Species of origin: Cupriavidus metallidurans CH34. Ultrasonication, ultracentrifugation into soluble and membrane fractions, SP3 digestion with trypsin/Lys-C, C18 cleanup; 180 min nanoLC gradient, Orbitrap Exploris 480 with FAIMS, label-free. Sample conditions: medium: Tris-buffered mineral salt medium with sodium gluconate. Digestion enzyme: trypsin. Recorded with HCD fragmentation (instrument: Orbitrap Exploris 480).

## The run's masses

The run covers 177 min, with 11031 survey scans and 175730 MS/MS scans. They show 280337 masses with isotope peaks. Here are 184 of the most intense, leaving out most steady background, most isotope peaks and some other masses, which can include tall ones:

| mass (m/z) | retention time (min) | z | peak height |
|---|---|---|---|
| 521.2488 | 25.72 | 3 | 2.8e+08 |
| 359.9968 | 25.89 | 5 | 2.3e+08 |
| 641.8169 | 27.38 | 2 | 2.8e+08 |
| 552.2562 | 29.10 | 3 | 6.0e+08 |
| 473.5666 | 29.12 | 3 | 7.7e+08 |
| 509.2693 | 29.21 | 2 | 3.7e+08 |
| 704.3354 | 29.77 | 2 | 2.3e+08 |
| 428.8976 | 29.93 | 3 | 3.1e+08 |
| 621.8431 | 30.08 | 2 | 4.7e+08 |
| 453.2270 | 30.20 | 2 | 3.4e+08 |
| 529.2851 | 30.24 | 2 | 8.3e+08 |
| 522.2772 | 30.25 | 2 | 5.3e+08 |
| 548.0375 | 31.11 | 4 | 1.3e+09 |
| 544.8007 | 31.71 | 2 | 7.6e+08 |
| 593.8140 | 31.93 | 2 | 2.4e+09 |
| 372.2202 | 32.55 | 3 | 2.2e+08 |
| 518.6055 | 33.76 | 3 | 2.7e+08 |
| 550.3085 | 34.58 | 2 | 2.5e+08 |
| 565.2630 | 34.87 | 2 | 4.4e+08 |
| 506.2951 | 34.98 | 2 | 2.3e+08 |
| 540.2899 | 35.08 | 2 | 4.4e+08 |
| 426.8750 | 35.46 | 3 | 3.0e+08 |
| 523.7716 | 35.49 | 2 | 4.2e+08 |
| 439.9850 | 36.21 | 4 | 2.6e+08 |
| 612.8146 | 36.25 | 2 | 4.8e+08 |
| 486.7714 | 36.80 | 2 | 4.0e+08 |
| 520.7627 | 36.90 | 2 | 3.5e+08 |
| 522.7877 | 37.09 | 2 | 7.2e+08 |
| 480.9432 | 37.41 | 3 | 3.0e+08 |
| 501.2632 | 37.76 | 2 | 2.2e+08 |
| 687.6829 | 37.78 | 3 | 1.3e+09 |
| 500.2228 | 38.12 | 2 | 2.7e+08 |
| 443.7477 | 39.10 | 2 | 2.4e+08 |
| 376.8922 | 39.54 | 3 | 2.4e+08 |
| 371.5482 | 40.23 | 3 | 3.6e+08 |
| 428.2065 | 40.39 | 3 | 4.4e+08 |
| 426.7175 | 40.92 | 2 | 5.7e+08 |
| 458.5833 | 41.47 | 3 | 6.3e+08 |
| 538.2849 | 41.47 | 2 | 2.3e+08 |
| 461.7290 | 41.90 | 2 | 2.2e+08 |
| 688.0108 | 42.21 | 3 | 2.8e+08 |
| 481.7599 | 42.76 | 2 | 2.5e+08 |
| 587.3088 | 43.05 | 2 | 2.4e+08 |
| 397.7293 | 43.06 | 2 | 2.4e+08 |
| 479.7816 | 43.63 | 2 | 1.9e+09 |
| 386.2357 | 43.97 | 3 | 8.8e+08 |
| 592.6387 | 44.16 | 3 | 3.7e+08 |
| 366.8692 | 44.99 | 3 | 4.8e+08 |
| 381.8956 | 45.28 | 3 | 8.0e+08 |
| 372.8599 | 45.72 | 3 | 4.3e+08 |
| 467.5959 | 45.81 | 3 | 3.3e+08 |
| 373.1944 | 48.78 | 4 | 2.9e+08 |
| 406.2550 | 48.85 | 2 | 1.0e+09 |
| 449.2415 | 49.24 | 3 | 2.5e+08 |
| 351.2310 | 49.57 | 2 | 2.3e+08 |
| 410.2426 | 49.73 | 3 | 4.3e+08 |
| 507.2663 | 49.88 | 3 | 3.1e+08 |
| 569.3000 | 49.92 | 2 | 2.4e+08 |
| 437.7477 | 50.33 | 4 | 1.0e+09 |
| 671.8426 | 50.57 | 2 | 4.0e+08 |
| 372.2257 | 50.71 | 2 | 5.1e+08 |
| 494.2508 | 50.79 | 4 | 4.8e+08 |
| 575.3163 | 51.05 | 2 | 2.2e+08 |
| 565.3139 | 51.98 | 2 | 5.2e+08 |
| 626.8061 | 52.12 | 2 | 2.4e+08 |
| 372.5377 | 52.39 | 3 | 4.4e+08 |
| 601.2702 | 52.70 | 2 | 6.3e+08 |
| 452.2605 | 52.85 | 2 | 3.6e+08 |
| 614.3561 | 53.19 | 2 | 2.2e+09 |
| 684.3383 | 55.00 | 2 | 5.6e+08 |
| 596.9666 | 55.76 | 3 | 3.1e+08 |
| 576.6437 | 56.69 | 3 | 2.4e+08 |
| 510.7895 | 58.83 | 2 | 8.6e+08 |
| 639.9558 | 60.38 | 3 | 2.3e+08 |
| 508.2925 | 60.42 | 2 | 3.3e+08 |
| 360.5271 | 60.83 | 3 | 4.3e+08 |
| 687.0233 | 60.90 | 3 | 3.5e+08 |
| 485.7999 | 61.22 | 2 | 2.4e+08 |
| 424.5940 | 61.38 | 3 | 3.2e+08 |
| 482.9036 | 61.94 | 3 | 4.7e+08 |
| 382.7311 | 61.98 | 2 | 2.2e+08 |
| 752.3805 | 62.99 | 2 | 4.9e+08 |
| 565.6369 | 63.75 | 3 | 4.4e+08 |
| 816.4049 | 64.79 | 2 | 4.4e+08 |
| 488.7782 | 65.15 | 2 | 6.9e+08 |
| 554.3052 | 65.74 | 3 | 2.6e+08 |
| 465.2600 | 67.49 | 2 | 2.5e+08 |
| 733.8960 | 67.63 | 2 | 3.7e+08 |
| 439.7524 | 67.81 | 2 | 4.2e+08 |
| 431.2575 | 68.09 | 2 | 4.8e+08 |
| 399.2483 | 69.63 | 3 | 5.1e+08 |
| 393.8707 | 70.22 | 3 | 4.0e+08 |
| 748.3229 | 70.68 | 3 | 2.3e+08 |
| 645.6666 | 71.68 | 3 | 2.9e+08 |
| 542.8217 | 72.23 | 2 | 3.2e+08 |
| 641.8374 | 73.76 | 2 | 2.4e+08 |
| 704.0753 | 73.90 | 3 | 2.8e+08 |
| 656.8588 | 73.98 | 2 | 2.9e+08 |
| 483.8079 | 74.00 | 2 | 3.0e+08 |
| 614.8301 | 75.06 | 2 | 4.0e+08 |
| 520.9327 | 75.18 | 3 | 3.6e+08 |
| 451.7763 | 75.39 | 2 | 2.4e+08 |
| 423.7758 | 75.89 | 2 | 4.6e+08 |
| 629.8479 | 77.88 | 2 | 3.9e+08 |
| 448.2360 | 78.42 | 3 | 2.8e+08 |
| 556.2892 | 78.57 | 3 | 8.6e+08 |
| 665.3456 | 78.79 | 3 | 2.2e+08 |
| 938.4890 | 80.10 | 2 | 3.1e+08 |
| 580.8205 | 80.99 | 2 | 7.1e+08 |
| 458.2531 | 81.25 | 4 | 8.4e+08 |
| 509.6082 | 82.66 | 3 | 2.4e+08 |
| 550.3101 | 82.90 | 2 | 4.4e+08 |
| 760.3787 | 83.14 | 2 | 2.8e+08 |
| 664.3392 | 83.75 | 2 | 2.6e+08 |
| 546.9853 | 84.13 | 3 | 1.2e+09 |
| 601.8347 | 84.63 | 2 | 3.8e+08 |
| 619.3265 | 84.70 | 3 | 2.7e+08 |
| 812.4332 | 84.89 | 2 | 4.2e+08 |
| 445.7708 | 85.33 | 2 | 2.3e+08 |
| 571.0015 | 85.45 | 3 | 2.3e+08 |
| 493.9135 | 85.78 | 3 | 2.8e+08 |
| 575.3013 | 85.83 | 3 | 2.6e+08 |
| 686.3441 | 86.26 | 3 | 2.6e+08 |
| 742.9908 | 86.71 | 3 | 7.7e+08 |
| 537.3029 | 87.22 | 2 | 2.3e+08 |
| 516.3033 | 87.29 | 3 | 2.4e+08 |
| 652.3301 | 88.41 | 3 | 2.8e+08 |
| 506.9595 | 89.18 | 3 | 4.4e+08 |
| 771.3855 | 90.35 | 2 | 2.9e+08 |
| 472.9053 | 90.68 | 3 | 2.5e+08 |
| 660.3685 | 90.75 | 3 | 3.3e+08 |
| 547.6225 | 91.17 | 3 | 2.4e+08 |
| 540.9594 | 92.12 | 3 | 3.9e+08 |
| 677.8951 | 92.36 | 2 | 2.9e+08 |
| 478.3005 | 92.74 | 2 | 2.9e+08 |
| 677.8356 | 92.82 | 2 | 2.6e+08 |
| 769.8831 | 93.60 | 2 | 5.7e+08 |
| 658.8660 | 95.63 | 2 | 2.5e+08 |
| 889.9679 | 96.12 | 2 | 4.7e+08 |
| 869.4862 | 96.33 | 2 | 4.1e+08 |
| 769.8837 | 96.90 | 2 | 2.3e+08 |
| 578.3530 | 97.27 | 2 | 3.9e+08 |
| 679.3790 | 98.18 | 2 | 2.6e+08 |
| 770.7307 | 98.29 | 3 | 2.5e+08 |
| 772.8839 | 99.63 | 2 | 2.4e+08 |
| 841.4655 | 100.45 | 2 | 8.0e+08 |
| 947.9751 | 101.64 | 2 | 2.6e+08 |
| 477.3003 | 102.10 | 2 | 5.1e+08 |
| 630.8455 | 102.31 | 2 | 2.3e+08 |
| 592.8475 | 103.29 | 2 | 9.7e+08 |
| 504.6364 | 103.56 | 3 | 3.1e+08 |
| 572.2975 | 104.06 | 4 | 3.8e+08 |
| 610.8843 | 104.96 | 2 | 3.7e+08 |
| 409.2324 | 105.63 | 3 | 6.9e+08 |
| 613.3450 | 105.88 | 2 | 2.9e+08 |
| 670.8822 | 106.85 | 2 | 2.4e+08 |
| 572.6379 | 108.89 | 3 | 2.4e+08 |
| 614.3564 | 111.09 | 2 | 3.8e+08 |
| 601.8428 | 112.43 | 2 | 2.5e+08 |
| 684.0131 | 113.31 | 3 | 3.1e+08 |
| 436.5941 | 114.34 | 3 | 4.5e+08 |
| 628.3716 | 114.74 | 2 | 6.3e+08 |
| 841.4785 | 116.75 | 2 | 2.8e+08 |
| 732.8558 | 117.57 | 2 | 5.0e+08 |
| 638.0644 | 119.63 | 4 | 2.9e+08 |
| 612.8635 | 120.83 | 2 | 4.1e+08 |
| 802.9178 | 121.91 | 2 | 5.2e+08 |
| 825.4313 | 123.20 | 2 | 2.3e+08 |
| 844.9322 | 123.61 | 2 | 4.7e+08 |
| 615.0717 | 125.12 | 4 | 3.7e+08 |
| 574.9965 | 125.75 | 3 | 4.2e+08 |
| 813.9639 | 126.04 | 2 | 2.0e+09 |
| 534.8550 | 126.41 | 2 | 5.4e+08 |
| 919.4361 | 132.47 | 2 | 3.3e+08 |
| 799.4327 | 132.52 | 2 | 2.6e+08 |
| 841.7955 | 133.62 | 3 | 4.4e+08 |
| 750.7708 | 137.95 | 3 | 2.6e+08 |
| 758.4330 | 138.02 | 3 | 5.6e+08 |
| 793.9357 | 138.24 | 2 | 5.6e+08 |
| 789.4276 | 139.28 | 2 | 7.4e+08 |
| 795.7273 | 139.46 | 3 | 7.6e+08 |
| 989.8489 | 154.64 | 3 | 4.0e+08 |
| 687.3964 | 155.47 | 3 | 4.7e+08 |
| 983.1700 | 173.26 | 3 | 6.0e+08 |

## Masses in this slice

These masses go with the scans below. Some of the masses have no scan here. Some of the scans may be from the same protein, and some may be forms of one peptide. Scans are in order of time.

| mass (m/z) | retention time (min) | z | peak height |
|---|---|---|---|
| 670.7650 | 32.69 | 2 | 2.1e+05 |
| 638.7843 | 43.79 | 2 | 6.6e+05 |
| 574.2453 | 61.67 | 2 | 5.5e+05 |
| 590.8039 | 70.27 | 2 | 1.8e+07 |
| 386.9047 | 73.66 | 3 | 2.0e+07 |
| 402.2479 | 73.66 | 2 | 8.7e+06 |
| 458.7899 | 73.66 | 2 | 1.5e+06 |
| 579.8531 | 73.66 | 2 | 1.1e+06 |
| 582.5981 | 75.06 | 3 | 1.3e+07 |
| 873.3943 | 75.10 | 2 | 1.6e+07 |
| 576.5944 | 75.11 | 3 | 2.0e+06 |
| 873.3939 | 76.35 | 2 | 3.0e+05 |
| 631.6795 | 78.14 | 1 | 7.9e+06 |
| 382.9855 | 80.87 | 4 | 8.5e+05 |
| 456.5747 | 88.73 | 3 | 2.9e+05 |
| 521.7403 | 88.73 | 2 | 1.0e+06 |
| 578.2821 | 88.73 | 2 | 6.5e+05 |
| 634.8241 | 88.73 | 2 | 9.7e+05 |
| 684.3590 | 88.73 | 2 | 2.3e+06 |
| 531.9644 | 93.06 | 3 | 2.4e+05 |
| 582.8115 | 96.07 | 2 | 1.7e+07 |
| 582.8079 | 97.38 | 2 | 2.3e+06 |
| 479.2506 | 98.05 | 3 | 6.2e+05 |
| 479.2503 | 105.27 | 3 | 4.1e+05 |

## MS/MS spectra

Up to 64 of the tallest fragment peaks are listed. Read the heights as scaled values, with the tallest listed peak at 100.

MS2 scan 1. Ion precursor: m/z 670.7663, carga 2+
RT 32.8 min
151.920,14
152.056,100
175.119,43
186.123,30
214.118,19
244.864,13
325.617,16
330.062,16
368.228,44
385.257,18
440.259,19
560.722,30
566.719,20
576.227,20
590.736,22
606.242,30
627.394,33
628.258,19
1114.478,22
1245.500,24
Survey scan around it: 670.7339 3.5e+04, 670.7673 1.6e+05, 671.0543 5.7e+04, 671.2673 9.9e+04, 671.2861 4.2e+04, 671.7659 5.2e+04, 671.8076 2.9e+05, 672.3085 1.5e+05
Annotated peaks: no assignments
Best match: none found

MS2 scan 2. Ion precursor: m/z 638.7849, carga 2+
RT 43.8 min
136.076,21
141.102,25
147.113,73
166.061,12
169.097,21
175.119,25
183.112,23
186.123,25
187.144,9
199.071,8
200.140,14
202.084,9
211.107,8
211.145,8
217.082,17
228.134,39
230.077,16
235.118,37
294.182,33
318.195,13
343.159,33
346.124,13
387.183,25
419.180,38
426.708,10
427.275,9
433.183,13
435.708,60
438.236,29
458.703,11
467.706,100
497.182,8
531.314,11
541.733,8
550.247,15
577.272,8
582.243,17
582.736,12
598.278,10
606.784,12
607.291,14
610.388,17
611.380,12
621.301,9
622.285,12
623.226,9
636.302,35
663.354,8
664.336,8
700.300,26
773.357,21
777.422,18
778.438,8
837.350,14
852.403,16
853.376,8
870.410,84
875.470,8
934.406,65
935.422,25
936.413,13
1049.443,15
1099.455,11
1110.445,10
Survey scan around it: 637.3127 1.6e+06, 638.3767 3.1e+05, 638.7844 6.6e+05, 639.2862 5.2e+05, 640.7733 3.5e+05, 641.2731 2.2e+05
Annotated peaks: 147.113 y1, 294.182 y2, 438.236 y4, 700.300 y6, 837.350 y7, 419.180 y7(2+), 934.406 y8, 467.706 y8(2+), 1049.443 y9, 582.243 y10(2+), 228.134 b2, 343.159 b3, 577.272 b5, 636.302 y6-64, 773.357 y7-64, 387.183 y7-64(2+), 870.410 y8-64, 435.708 y8-64(2+), 458.703 y8-18(2+), 550.247 y10-64(2+), 211.107 b2-17, 200.140 a2, 606.784 p-64(2+), 497.182 int DPHM[+15.9949], 607.291 p-64(2+)+i
Best match: INDPHM[+15.9949]DGSFK
Probability correct: 99%

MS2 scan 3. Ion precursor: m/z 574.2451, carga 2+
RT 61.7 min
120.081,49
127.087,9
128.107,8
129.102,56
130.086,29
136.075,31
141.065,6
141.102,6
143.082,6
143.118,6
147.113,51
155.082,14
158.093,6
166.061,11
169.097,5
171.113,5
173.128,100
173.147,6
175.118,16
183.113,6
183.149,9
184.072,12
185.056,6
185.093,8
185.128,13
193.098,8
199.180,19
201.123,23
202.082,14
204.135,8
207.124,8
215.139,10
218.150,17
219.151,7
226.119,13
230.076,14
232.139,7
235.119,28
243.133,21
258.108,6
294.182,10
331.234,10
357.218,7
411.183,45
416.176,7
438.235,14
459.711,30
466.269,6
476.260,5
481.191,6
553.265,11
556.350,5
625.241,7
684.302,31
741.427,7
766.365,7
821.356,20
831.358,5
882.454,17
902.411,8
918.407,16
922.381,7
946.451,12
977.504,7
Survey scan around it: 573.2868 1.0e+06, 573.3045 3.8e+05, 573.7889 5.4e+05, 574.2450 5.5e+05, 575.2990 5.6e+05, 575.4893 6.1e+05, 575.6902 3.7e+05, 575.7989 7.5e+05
Compared with scan 2, this peptide measures about 129.08 Da lighter. The peaks in common include scan 2's y1, y2 and y4.
Annotated peaks: 147.113 y1, 294.182 y2, 438.235 y4, 553.265 y5, 684.302 y6, 821.356 y7, 411.183 y7(2+), 918.407 y8, 459.711 y8(2+), 230.076 b2, 129.102 y1-18, 130.086 y1-17, 202.082 a2, 625.241 int PHMDGS, 120.081 imm F
Best match: NDPHMDGSFK
Probability correct: 99%

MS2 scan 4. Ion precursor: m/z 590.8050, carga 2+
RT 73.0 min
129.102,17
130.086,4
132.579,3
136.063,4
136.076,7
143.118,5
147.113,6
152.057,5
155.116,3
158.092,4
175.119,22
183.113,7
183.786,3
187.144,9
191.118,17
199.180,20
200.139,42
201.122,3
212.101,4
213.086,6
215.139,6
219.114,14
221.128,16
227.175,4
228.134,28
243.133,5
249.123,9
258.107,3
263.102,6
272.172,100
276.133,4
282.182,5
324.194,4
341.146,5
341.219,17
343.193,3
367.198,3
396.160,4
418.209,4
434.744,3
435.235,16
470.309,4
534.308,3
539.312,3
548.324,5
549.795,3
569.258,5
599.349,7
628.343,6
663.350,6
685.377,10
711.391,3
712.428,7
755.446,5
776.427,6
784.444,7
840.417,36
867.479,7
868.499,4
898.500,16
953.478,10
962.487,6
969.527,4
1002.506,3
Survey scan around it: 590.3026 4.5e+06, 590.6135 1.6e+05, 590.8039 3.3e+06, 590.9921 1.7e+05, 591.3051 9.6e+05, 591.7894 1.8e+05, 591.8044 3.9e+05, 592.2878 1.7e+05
Annotated peaks: 175.119 y1, 534.308 y4, 663.350 y5, 776.427 y6, 962.487 y8, 219.114 b2, 276.133 b3, 158.092 y1-17, 470.309 y4-64, 599.349 y5-64, 898.500 y8-64, 191.118 a2
Best match: FAGELEIVM[+15.9949]R
Probability correct: 90%
Further peaks fit a co-eluting peptide: TFM[+15.9949]VHIPYR (2+, m/z 590.30): 249.123 b2, 396.160 b3, 435.235 y3, 685.377 y5, 784.444 y6

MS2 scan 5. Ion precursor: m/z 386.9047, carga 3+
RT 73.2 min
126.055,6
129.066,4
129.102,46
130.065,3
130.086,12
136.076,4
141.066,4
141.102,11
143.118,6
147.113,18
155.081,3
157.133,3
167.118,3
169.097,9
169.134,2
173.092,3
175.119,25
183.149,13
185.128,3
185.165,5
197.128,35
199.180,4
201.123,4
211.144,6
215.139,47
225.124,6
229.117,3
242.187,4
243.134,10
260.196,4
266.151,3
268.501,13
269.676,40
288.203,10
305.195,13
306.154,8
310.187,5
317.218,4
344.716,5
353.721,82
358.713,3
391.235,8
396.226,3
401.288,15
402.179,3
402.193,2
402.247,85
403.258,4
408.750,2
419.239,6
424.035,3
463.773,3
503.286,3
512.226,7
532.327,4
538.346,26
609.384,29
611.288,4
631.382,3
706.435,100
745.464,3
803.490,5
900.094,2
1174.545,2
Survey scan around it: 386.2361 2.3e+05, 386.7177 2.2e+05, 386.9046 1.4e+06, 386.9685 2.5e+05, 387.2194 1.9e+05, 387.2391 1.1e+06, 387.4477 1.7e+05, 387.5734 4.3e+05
Annotated peaks: 175.119 y1, 288.203 y2, 401.288 y3, 538.346 y4, 269.676 y4(2+), 609.384 y5, 305.195 y5(2+), 706.435 y6, 353.721 y6(2+), 803.490 y7, 402.247 y7(2+), 268.501 y7(3+), 243.134 b2, 225.124 b2-18, 215.139 a2, 141.102 int PA-28, 169.097 int PA, 183.149 int LP-28, 211.144 int LP, 266.151 int PPA, 306.154 int PAH, 419.239 int PAHL, 532.327 int PAHLI
Best match: ELLPPAHLIR
Probability correct: 99%

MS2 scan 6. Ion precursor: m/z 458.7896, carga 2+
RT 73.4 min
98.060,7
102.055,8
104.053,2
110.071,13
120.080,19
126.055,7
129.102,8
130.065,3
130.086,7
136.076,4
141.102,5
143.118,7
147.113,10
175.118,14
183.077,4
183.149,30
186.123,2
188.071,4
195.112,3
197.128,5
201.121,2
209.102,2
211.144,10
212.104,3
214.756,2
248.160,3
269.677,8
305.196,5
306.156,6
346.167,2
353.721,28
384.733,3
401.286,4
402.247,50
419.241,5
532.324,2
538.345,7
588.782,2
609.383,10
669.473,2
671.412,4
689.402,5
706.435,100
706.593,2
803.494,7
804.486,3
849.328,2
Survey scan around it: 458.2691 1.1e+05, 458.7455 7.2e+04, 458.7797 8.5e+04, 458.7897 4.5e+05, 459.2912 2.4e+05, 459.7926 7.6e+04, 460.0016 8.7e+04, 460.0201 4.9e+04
Against scan 5, this peptide measures about 242.13 Da lighter. The two peak together, so the shorter may have broken off the longer in the ion source. The peaks in common include that scan's y4, y4(2+), y5, y5(2+), y6, y6(2+), y7 and y7(2+).
Annotated peaks: 175.118 y1, 401.286 y3, 538.345 y4, 269.677 y4(2+), 609.383 y5, 305.196 y5(2+), 706.435 y6, 353.721 y6(2+), 803.494 y7, 402.247 y7(2+), 211.144 b2, 689.402 y6-17, 183.149 a2, 195.112 int PP, 209.102 int AH, 306.156 int PAH, 419.241 int PAHL, 532.324 int PAHLI, 110.071 imm H
Best match: LPPAHLIR
Probability correct: 99%

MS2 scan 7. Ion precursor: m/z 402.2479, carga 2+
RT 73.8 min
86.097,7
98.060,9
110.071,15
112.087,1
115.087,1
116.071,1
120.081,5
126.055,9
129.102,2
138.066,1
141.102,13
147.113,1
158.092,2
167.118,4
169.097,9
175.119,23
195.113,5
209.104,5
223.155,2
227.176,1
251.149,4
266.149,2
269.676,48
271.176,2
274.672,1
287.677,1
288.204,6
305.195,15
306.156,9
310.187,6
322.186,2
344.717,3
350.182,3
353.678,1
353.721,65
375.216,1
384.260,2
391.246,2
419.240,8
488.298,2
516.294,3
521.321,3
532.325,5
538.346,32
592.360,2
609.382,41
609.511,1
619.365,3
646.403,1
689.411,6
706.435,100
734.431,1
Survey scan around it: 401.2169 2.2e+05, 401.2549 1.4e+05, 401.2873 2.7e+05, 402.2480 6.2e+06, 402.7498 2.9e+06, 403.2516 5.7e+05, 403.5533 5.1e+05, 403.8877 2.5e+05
Relative to scan 6, the neutral mass is about 113.08 Da lighter. The two peak together, so the shorter may have broken off the longer in the ion source. Recurring here: that scan's y1, y4, y4(2+), y5, y5(2+), y6 and y6(2+). Moved by the same mass: scan 6's y3 to 288.204 (y2 here).
Annotated peaks: 175.119 y1, 288.204 y2, 538.346 y4, 269.676 y4(2+), 609.382 y5, 305.195 y5(2+), 706.435 y6, 353.721 y6(2+), 195.113 b2, 266.149 b3, 516.294 b5, 158.092 y1-17, 271.176 y2-17, 384.260 y3-17, 521.321 y4-17, 592.360 y5-17, 689.411 y6-17, 167.118 a2, 488.298 a5, 141.102 int PA-28, 169.097 int PA, 209.104 int AH, 223.155 int HL-28, 227.176 int LI, 251.149 int HL, 306.156 int PAH, 322.186 int AHL, 419.240 int PAHL, 532.325 int PAHLI, 86.097 imm L/I, 110.071 imm H, 112.087 imm R-17
Best match: PPAHLIR
Probability correct: 98%

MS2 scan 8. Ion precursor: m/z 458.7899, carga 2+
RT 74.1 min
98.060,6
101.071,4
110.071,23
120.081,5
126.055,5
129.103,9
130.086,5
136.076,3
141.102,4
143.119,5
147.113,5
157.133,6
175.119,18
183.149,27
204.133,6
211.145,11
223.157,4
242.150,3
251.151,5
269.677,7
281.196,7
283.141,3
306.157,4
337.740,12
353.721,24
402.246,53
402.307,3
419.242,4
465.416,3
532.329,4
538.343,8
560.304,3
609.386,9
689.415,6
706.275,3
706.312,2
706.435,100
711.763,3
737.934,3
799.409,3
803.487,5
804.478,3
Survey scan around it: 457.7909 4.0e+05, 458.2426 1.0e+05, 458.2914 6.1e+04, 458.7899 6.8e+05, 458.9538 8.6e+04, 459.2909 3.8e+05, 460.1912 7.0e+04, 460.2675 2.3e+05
The same precursor as scan 6. Recurring here: scan 6's y1, y4, y4(2+), y5, y6, y6(2+), y7 and y7(2+).
Annotated peaks: 175.119 y1, 538.343 y4, 269.677 y4(2+), 609.386 y5, 706.435 y6, 353.721 y6(2+), 803.487 y7, 402.246 y7(2+), 211.145 b2, 689.415 y6-17, 183.149 a2, 223.157 int HL-28, 251.151 int HL, 306.157 int PAH, 419.242 int PAHL, 110.071 imm H
Best match: LPPAHLIR
Probability correct: 99%

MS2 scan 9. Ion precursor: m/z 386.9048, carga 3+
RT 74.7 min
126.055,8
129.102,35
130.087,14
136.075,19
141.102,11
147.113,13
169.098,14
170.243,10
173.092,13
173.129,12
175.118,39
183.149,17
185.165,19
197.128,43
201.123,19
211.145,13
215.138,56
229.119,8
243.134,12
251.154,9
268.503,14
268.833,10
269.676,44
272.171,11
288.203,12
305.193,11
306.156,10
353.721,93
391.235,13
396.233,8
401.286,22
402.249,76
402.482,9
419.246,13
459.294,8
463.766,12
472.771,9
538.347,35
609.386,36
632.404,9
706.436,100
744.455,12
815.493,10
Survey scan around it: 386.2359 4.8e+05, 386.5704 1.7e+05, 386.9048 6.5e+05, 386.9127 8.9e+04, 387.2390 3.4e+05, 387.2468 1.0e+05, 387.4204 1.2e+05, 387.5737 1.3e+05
Same precursor as scan 5, but 2 min later. Shared peaks include that scan's y4, y4(2+), y5, y5(2+), y6, y6(2+), y7(2+) and y7(3+).
Annotated peaks: 175.118 y1, 288.203 y2, 401.286 y3, 538.347 y4, 269.676 y4(2+), 609.386 y5, 305.193 y5(2+), 706.436 y6, 353.721 y6(2+), 402.249 y7(2+), 268.503 y7(3+), 243.134 b2, 215.138 a2, 141.102 int PA-28, 169.098 int PA, 183.149 int LP-28, 211.145 int LP, 306.156 int PAH
Best match: ELLPPAHLIR
Probability correct: 99%

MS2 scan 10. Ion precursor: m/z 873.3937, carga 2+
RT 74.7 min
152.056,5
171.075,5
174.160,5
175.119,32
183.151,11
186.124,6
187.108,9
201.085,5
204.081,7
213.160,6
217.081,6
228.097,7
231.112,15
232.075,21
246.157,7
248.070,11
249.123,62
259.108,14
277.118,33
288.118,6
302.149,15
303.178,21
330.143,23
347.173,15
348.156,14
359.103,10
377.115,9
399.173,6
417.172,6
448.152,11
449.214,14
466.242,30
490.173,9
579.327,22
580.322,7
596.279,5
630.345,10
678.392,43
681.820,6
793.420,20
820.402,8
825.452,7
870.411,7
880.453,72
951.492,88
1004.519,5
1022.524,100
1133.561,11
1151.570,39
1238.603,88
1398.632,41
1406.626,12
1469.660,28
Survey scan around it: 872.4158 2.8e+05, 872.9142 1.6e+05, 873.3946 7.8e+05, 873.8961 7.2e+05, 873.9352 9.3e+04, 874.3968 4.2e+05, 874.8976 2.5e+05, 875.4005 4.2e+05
Annotated peaks: 175.119 y1, 246.157 y2, 303.178 y3, 466.242 y4, 579.327 y5, 678.392 y6, 793.420 y7, 880.453 y8, 951.492 y9, 1022.524 y10, 1151.570 y11, 1238.603 y12, 1398.632 y13, 1469.660 y14, 277.118 b2, 348.156 b3, 449.214 y4-17, 1004.519 y10-18, 1133.561 y11-18, 259.108 b2-18, 330.143 b3-18, 490.173 b4-18, 249.123 a2, 201.085 int EA, 204.081 int AC[+57.0215]-28, 213.160 int VI, 217.081 int SE, 232.075 int AC[+57.0215], 248.070 int C[+57.0215]S, 288.118 int SEA, 359.103 int C[+57.0215]SE-18, 377.115 int C[+57.0215]SE, 448.152 int AC[+57.0215]SE
Best match: EFAC[+57.0215]SEAASDVIYGAR
Probability correct: 99%

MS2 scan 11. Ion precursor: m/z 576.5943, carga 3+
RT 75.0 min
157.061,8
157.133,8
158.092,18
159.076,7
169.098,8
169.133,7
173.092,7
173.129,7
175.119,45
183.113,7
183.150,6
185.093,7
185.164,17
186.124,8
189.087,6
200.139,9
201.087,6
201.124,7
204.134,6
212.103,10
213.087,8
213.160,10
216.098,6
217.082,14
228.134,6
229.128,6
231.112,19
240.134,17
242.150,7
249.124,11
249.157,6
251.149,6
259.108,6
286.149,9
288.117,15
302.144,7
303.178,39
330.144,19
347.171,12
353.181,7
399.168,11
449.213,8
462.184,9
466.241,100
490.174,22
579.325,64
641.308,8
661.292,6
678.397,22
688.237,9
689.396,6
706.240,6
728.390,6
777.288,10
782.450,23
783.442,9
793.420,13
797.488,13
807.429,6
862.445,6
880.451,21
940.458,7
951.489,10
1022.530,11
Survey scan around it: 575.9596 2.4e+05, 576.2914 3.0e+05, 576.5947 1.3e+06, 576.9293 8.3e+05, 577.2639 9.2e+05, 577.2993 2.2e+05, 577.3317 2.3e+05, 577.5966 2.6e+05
Compared with scan 10, this peptide measures about 18.01 Da lighter. Shared peaks include that scan's y3, y4, y5, y6, y7, y8, y9 and y10. Shifted by that mass: that scan's b2 to 259.108, b3 to 330.144.
Annotated peaks: 175.119 y1, 303.178 y3, 466.241 y4, 579.325 y5, 678.397 y6, 793.420 y7, 880.451 y8, 951.489 y9, 1022.530 y10, 259.108 b2, 330.144 b3, 490.174 b4, 777.288 b7, 158.092 y1-17, 229.128 y2-17, 286.149 y3-17, 449.213 y4-17, 862.445 y8-18, 688.237 b6-18, 231.112 a2, 462.184 a4, 159.076 int AS, 173.092 int EA-28, 185.164 int VI-28, 189.087 int SE-28, 201.087 int EA, 213.160 int VI, 217.082 int SE, 288.117 int SEA
Best match: [-18.0106]-EFAC[+57.0215]SEAASDVIYGAR
Probability correct: 75%
Other contenders: something unlisted 25%

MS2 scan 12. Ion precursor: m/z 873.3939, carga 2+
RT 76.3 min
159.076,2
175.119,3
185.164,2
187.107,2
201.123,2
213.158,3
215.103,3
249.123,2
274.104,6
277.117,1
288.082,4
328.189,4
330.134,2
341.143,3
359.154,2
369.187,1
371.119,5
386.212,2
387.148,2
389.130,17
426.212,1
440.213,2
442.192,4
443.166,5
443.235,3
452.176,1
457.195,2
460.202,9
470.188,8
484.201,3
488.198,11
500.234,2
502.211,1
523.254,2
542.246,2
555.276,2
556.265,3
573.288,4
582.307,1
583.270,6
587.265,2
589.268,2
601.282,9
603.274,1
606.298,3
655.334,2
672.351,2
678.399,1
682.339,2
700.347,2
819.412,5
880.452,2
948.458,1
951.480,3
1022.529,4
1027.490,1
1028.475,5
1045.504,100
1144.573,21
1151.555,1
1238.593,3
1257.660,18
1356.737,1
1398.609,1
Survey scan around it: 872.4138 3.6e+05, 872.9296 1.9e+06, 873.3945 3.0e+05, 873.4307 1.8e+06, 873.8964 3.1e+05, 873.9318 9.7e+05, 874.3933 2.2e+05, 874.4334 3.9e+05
Same precursor as scan 10, but 2 min later. Shared peaks include scan 10's y1, y6, y8, y9, y10, y11, y12 and y13.
Annotated peaks: 175.119 y1, 678.399 y6, 880.452 y8, 951.480 y9, 1022.529 y10, 1151.555 y11, 1238.593 y12, 1398.609 y13, 277.117 b2, 249.123 a2
Best match: EFAC[+57.0215]SEAASDVIYGAR
Probability correct: 90%
Further peaks fit a co-eluting peptide: TGDDVLVPENVYGPNR (2+, m/z 872.93): 159.076 b2, 274.104 b3, 386.212 y3, 389.130 b4, 443.235 y4, 488.198 b5, 601.282 b6, 606.298 y5, 700.347 b7, 819.412 y7, 1045.504 y9, 1144.573 y10, 1257.660 y11

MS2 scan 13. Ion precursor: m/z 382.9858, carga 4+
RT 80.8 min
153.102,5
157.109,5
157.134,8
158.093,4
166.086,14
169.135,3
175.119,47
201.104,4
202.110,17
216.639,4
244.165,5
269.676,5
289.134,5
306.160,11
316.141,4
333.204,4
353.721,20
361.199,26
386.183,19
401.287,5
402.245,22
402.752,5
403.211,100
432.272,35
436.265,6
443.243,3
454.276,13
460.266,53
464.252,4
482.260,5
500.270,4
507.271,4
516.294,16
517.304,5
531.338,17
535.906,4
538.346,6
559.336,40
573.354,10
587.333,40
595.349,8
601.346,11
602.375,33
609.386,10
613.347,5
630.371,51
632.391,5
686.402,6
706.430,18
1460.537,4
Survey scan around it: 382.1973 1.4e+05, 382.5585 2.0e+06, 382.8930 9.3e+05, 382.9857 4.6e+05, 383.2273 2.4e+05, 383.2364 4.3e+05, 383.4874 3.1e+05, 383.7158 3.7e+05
Compared with scan 9, the neutral mass is about 370.22 Da heavier. The peaks in common include scan 9's y1, y3, y4, y4(2+), y5, y6, y6(2+) and y7(2+). Moved by the same mass: scan 9's b2 to 613.347 (b5 here).
Annotated peaks: 175.119 y1, 401.287 y3, 538.346 y4, 269.676 y4(2+), 609.386 y5, 706.430 y6, 353.721 y6(2+), 402.245 y7(2+), 500.270 b4, 613.347 b5, 157.109 y1-18, 158.093 y1-17, 482.260 b4-18, 595.349 b5-18
Best match: ELKELLPPAHLIR
Probability correct: 99%
Further peaks fit a co-eluting peptide: RGFVVALPMR (3+, m/z 382.56): 306.160 y2, 361.199 b3, 403.211 y3, 460.266 b4, 516.294 y4, 559.336 b5, 587.333 y5, 630.371 b6, 686.402 y6

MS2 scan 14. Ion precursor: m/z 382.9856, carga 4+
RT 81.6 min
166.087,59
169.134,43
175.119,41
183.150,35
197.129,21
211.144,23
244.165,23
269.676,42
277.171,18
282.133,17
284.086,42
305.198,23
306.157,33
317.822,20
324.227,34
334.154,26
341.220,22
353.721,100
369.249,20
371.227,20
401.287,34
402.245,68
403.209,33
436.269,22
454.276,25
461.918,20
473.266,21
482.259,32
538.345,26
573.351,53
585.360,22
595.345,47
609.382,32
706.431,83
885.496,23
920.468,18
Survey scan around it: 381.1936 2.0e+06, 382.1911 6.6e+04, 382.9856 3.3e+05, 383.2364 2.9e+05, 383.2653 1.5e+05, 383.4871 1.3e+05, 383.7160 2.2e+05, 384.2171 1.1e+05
Same precursor as scan 13. Recurring here: scan 13's y1, y3, y4, y4(2+), y5, y6, y6(2+) and y7(2+).
Annotated peaks: 175.119 y1, 401.287 y3, 538.345 y4, 269.676 y4(2+), 609.382 y5, 305.198 y5(2+), 706.431 y6, 353.721 y6(2+), 402.245 y7(2+), 371.227 b3, 482.259 b4-18, 595.345 b5-18, 183.150 int LP-28, 211.144 int LP, 306.157 int PAH, 324.227 int LLP, 403.209 int PPAH
Best match: ELKELLPPAHLIR
Probability correct: 99%

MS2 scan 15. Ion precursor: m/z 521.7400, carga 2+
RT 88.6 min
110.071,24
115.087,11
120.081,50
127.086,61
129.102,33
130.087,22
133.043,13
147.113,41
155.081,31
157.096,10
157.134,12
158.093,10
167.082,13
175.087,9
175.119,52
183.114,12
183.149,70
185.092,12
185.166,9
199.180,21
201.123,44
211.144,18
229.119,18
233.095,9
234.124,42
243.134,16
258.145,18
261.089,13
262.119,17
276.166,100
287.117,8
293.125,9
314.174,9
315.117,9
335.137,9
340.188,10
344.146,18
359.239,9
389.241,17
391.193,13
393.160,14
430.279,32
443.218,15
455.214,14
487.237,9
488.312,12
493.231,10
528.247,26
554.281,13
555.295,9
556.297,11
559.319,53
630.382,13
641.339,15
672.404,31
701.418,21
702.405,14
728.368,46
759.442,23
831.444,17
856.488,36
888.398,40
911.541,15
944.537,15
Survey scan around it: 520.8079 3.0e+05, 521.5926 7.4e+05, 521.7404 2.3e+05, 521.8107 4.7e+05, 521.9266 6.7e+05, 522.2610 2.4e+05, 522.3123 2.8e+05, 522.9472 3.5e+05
Annotated peaks: 175.119 y1, 276.166 y2, 391.193 y3, 528.247 y4, 641.339 y5, 728.368 y6, 888.398 y7, 493.231 y8(2+), 155.081 b2, 158.093 y1-17, 127.086 a2, 287.117 a3, 110.071 imm H, 133.043 imm C(cam)
Best match: GPC[+57.0215]SIHDTR
Probability correct: 99%

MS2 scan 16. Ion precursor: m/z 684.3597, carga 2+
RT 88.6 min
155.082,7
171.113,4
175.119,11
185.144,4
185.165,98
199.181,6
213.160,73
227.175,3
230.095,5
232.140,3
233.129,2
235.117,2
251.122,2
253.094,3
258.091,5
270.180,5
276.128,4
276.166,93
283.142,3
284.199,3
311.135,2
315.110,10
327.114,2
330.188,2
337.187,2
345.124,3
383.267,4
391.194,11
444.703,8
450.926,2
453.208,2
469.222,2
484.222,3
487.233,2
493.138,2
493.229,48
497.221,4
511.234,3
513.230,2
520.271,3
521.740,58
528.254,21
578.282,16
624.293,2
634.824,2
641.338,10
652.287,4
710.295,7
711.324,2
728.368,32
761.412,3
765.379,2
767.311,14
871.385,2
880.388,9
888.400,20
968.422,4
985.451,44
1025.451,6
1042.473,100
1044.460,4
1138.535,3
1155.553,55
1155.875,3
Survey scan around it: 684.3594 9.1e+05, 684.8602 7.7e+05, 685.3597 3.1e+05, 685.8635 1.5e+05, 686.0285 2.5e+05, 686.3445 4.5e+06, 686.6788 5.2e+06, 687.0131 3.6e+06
Relative to scan 15, the neutral mass is about 325.24 Da heavier. The two peak together, so the shorter may have broken off the longer in the ion source. The peaks in common include scan 15's y1, y2, y3, y4, y5, y6, y7 and y8(2+).
Annotated peaks: 175.119 y1, 276.166 y2, 391.194 y3, 528.254 y4, 641.338 y5, 728.368 y6, 888.400 y7, 444.703 y7(2+), 985.451 y8, 493.229 y8(2+), 1042.473 y9, 521.740 y9(2+), 1155.553 y10, 578.282 y10(2+), 634.824 y11(2+), 213.160 b2, 383.267 b4, 968.422 y8-17, 484.222 y8-18(2+), 1025.451 y9-17, 513.230 y9-17(2+), 1138.535 y10-17, 185.165 a2, 155.082 int GP, 171.113 int IG, 199.181 int II-28, 227.175 int II, 230.095 int PC[+57.0215]-28, 253.094 int HD, 258.091 int PC[+57.0215], 284.199 int IIG, 315.110 int GPC[+57.0215], 327.114 int PC[+57.0215]S-18, 345.124 int PC[+57.0215]S, 453.208 int SIHD, 710.295 int PC[+57.0215]SIHD
Best match: VIIGPC[+57.0215]SIHDTR
Probability correct: 99%

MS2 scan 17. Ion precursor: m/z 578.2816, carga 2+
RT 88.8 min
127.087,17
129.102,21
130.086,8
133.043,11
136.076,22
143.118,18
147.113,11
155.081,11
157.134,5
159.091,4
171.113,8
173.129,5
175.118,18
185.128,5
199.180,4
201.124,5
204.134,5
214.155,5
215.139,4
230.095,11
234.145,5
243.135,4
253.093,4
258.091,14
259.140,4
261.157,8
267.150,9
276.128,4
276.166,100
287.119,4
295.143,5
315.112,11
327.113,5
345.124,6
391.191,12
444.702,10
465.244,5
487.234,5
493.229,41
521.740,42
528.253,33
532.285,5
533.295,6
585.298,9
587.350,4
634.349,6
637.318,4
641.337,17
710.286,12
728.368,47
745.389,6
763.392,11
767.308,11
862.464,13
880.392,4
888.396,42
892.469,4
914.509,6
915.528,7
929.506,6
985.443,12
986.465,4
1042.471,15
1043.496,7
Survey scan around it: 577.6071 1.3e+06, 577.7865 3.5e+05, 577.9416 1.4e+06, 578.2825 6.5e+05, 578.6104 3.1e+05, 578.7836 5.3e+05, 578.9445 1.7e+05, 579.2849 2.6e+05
Against scan 15, the neutral mass is about 113.08 Da heavier. The two peak together, so the shorter may have broken off the longer in the ion source. The peaks in common include scan 15's y1, y2, y3, y4, y5, y6, y7 and y8(2+).
Annotated peaks: 175.118 y1, 276.166 y2, 391.191 y3, 528.253 y4, 641.337 y5, 728.368 y6, 888.396 y7, 444.702 y7(2+), 985.443 y8, 493.229 y8(2+), 1042.471 y9, 521.740 y9(2+), 171.113 b2, 880.392 b8, 259.140 y2-17, 143.118 a2, 127.087 int GP-28, 155.081 int GP, 173.129 int SI-28, 201.124 int SI, 230.095 int PC[+57.0215]-28, 253.093 int HD, 258.091 int PC[+57.0215], 315.112 int GPC[+57.0215], 327.113 int PC[+57.0215]S-18, 345.124 int PC[+57.0215]S, 133.043 imm C(cam)
Best match: IGPC[+57.0215]SIHDTR
Probability correct: 99%

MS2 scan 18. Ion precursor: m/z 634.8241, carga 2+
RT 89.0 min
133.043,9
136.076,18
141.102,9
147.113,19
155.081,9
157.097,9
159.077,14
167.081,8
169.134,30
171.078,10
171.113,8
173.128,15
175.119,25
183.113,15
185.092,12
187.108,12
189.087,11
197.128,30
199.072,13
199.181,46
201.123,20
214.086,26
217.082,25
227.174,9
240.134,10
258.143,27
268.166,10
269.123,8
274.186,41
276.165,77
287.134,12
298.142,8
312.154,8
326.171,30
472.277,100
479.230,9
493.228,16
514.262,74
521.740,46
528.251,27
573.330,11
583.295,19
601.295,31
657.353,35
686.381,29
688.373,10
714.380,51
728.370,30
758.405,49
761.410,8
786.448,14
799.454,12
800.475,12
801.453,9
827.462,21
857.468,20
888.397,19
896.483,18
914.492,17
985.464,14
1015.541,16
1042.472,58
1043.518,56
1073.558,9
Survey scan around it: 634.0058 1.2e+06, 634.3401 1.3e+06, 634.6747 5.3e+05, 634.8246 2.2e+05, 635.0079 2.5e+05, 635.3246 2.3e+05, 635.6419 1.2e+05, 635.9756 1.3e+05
Compared with scan 16, this peptide measures about 99.07 Da lighter. The two peak together, so the shorter may have broken off the longer in the ion source. The peaks in common include that scan's y2, y4, y6, y7, y8, y8(2+), y9 and y9(2+).
Annotated peaks: 175.119 y1, 276.165 y2, 528.251 y4, 728.370 y6, 888.397 y7, 985.464 y8, 493.228 y8(2+), 1042.472 y9, 521.740 y9(2+), 227.174 b2, 199.181 a2, 268.166 int IGP, 133.043 imm C(cam)
Best match: IIGPC[+57.0215]SIHDTR
Probability correct: 99%

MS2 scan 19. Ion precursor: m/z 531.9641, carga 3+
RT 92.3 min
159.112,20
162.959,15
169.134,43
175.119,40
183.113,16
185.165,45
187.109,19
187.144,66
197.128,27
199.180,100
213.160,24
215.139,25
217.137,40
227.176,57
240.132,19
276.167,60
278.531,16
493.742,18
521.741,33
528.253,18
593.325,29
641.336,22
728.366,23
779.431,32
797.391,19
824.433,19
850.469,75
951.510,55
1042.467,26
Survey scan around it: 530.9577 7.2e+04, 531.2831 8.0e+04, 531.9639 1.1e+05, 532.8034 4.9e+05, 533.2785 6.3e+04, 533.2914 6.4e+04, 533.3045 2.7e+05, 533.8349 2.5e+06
Compared with scan 16, this peptide measures about 226.17 Da heavier. The peaks in common include that scan's y1, y2, y4, y5, y6, y9 and y9(2+).
Annotated peaks: 175.119 y1, 276.167 y2, 528.253 y4, 641.336 y5, 728.366 y6, 1042.467 y9, 521.741 y9(2+), 227.176 b2, 199.180 a2
Best match: LIVIIGPC[+57.0215]SIHDTR
Probability correct: 99%
Further peaks fit a co-eluting peptide: ITASVFDALK (2+, m/z 532.80): 215.139 b2, 593.325 y5, 779.431 y7, 850.469 y8, 951.510 y9

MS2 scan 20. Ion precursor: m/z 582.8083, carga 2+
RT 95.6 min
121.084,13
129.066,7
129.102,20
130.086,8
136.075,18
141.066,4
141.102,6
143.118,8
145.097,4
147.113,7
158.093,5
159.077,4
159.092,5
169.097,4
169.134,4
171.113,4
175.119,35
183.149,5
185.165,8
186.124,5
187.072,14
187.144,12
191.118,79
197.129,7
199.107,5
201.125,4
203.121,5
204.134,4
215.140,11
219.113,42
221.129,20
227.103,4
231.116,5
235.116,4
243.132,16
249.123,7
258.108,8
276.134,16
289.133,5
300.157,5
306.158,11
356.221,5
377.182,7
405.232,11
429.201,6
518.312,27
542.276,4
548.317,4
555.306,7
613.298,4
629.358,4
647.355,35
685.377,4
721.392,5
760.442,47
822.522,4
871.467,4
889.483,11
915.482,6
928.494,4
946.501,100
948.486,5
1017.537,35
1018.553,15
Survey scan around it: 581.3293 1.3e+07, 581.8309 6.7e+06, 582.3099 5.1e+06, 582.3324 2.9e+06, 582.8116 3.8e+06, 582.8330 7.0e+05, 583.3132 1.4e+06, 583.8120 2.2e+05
Compared with scan 4, this peptide measures about 15.99 Da lighter. Recurring here: that scan's b2, b3 and y1. Moved by the same mass: scan 4's y4 to 518.312, y5 to 647.355, y6 to 760.442, y8 to 946.501.
Annotated peaks: 175.119 y1, 306.158 y2, 405.232 y3, 518.312 y4, 647.355 y5, 760.442 y6, 889.483 y7, 946.501 y8, 1017.537 y9, 219.113 b2, 276.134 b3, 158.093 y1-17, 289.133 y2-17, 871.467 y7-18, 928.494 y8-18, 191.118 a2, 129.066 int AG, 159.077 int GE-28, 187.072 int GE, 203.121 int VM-28, 215.140 int EL-28, 231.116 int VM, 243.132 int EL, 258.108 int AGE, 300.157 int GEL, 356.221 int LEI, 429.201 int GELE
Best match: FAGELEIVMR
Probability correct: 99%

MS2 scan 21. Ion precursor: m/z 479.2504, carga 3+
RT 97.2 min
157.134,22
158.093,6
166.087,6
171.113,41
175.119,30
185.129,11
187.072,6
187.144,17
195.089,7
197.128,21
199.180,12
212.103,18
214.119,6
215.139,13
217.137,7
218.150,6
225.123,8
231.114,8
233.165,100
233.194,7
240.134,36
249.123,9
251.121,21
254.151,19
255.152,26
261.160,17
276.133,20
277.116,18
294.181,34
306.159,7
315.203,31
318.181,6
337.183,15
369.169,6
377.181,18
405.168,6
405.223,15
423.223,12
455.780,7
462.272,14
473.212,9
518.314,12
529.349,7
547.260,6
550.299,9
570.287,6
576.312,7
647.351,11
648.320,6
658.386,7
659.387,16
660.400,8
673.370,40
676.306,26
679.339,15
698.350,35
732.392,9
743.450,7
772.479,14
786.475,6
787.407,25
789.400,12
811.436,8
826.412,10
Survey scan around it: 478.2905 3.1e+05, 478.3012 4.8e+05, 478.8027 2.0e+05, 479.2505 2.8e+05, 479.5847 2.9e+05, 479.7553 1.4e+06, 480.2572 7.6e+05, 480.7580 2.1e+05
Compared with scan 20, this peptide measures about 271.13 Da heavier. Shared peaks include that scan's y1, y2, y3, y4 and y5. Moved by the same mass: that scan's b3 to 547.260 (b5 here).
Annotated peaks: 175.119 y1, 306.159 y2, 405.223 y3, 518.314 y4, 647.351 y5, 547.260 b5, 676.306 b6, 789.400 b7, 158.093 y1-17, 473.212 b4-17
Best match: DRFAGELEIVMR
Probability correct: 90%
Further peaks fit a co-eluting peptide: FLGAFEKF (2+, m/z 479.76): 166.087 y1, 261.160 b2, 294.181 y2, 318.181 b3, 423.223 y3, 570.287 y4, 698.350 y6, 811.436 y7

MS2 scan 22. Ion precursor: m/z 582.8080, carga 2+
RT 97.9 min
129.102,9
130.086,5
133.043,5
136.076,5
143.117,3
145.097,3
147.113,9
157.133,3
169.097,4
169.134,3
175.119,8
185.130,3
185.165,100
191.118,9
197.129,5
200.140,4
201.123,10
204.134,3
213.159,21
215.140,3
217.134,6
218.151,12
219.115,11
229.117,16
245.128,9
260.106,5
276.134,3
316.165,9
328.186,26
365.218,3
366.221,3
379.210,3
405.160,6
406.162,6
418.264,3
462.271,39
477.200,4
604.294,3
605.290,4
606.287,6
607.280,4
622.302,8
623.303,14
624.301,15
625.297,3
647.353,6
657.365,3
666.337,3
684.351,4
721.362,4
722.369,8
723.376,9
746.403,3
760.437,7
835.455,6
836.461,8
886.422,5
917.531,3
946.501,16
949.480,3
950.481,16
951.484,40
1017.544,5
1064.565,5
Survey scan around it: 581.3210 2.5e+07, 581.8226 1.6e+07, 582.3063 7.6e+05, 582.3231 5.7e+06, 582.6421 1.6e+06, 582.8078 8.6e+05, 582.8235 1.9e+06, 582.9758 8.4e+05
Same precursor as scan 20, but 2 min later. The peaks in common include that scan's b2, b3, y1, y5, y6, y8 and y9.
Annotated peaks: 175.119 y1, 647.353 y5, 760.437 y6, 946.501 y8, 1017.544 y9, 219.115 b2, 276.134 b3, 191.118 a2
Best match: FAGELEIVMR
Probability correct: 90%
Further peaks fit a co-eluting peptide: VIDLVC[+57.0215]PFAK (2+, m/z 581.32): 147.113 y1, 213.159 b2, 218.151 y2, 328.186 b3, 365.218 y3, 462.271 y4, 622.302 y5, 949.480 y8

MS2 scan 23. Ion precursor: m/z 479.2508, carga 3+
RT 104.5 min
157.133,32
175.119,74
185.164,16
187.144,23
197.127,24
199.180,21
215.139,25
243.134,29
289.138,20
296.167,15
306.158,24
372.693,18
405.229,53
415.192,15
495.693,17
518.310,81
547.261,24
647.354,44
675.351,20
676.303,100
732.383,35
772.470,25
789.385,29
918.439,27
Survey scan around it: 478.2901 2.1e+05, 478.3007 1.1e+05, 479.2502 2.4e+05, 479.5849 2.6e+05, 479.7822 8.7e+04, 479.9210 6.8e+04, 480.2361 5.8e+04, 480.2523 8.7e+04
Same precursor as scan 21, but 7 min later. The peaks in common include that scan's b5, b6, b7, y1, y2, y3, y4 and y5.
Annotated peaks: 175.119 y1, 306.158 y2, 405.229 y3, 518.310 y4, 647.354 y5, 547.261 b5, 676.303 b6, 789.385 b7, 918.439 b8, 215.139 int EL-28, 243.134 int EL
Best match: DRFAGELEIVMR
Probability correct: 99%

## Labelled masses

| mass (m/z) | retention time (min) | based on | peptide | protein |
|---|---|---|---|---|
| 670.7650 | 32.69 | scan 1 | unlabelled | - |
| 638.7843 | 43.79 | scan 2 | INDPHM[+15.9949]DGSFK | aroG |
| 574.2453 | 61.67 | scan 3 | NDPHMDGSFK | aroG |
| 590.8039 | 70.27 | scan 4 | FAGELEIVM[+15.9949]R | aroG |
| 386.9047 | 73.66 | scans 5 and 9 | ELLPPAHLIR | aroG |
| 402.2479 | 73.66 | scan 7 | PPAHLIR | aroG |
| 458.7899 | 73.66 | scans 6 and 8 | LPPAHLIR | aroG |
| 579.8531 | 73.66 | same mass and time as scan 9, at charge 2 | ELLPPAHLIR | aroG |
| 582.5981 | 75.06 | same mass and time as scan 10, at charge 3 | EFAC[+57.0215]SEAASDVIYGAR | aroG |
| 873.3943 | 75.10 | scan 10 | EFAC[+57.0215]SEAASDVIYGAR | aroG |
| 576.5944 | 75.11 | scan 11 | [-18.0106]-EFAC[+57.0215]SEAASDVIYGAR (uncertain) | aroG, if the peptide is right |
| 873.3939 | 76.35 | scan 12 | EFAC[+57.0215]SEAASDVIYGAR | aroG |
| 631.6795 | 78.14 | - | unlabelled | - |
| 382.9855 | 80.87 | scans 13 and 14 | ELKELLPPAHLIR | aroG |
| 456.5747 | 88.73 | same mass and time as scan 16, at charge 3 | VIIGPC[+57.0215]SIHDTR | aroG |
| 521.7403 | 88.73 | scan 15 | GPC[+57.0215]SIHDTR | aroG |
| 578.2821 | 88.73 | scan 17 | IGPC[+57.0215]SIHDTR | aroG |
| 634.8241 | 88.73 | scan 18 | IIGPC[+57.0215]SIHDTR | aroG |
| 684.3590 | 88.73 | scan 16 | VIIGPC[+57.0215]SIHDTR | aroG |
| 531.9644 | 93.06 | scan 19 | LIVIIGPC[+57.0215]SIHDTR | aroG |
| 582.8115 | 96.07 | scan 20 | FAGELEIVMR | aroG |
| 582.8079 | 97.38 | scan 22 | FAGELEIVMR | aroG |
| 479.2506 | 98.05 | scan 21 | DRFAGELEIVMR | aroG |
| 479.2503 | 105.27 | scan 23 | DRFAGELEIVMR | aroG |

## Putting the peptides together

- Scans 2, 3, 4, 5, 6, 7, 8, 9, 10, 12, 13, 14, 15, 16, 17, 18, 19, 20, 21, 22 and 23: 14 peptides of Phospho-2-dehydro-3-deoxyheptonate aldolase (aroG, Q1LPQ1). These scans cover residues 12-40, 54-67, 81-92 and 108-118 of its 359 residues. Scan 11 may belong here too.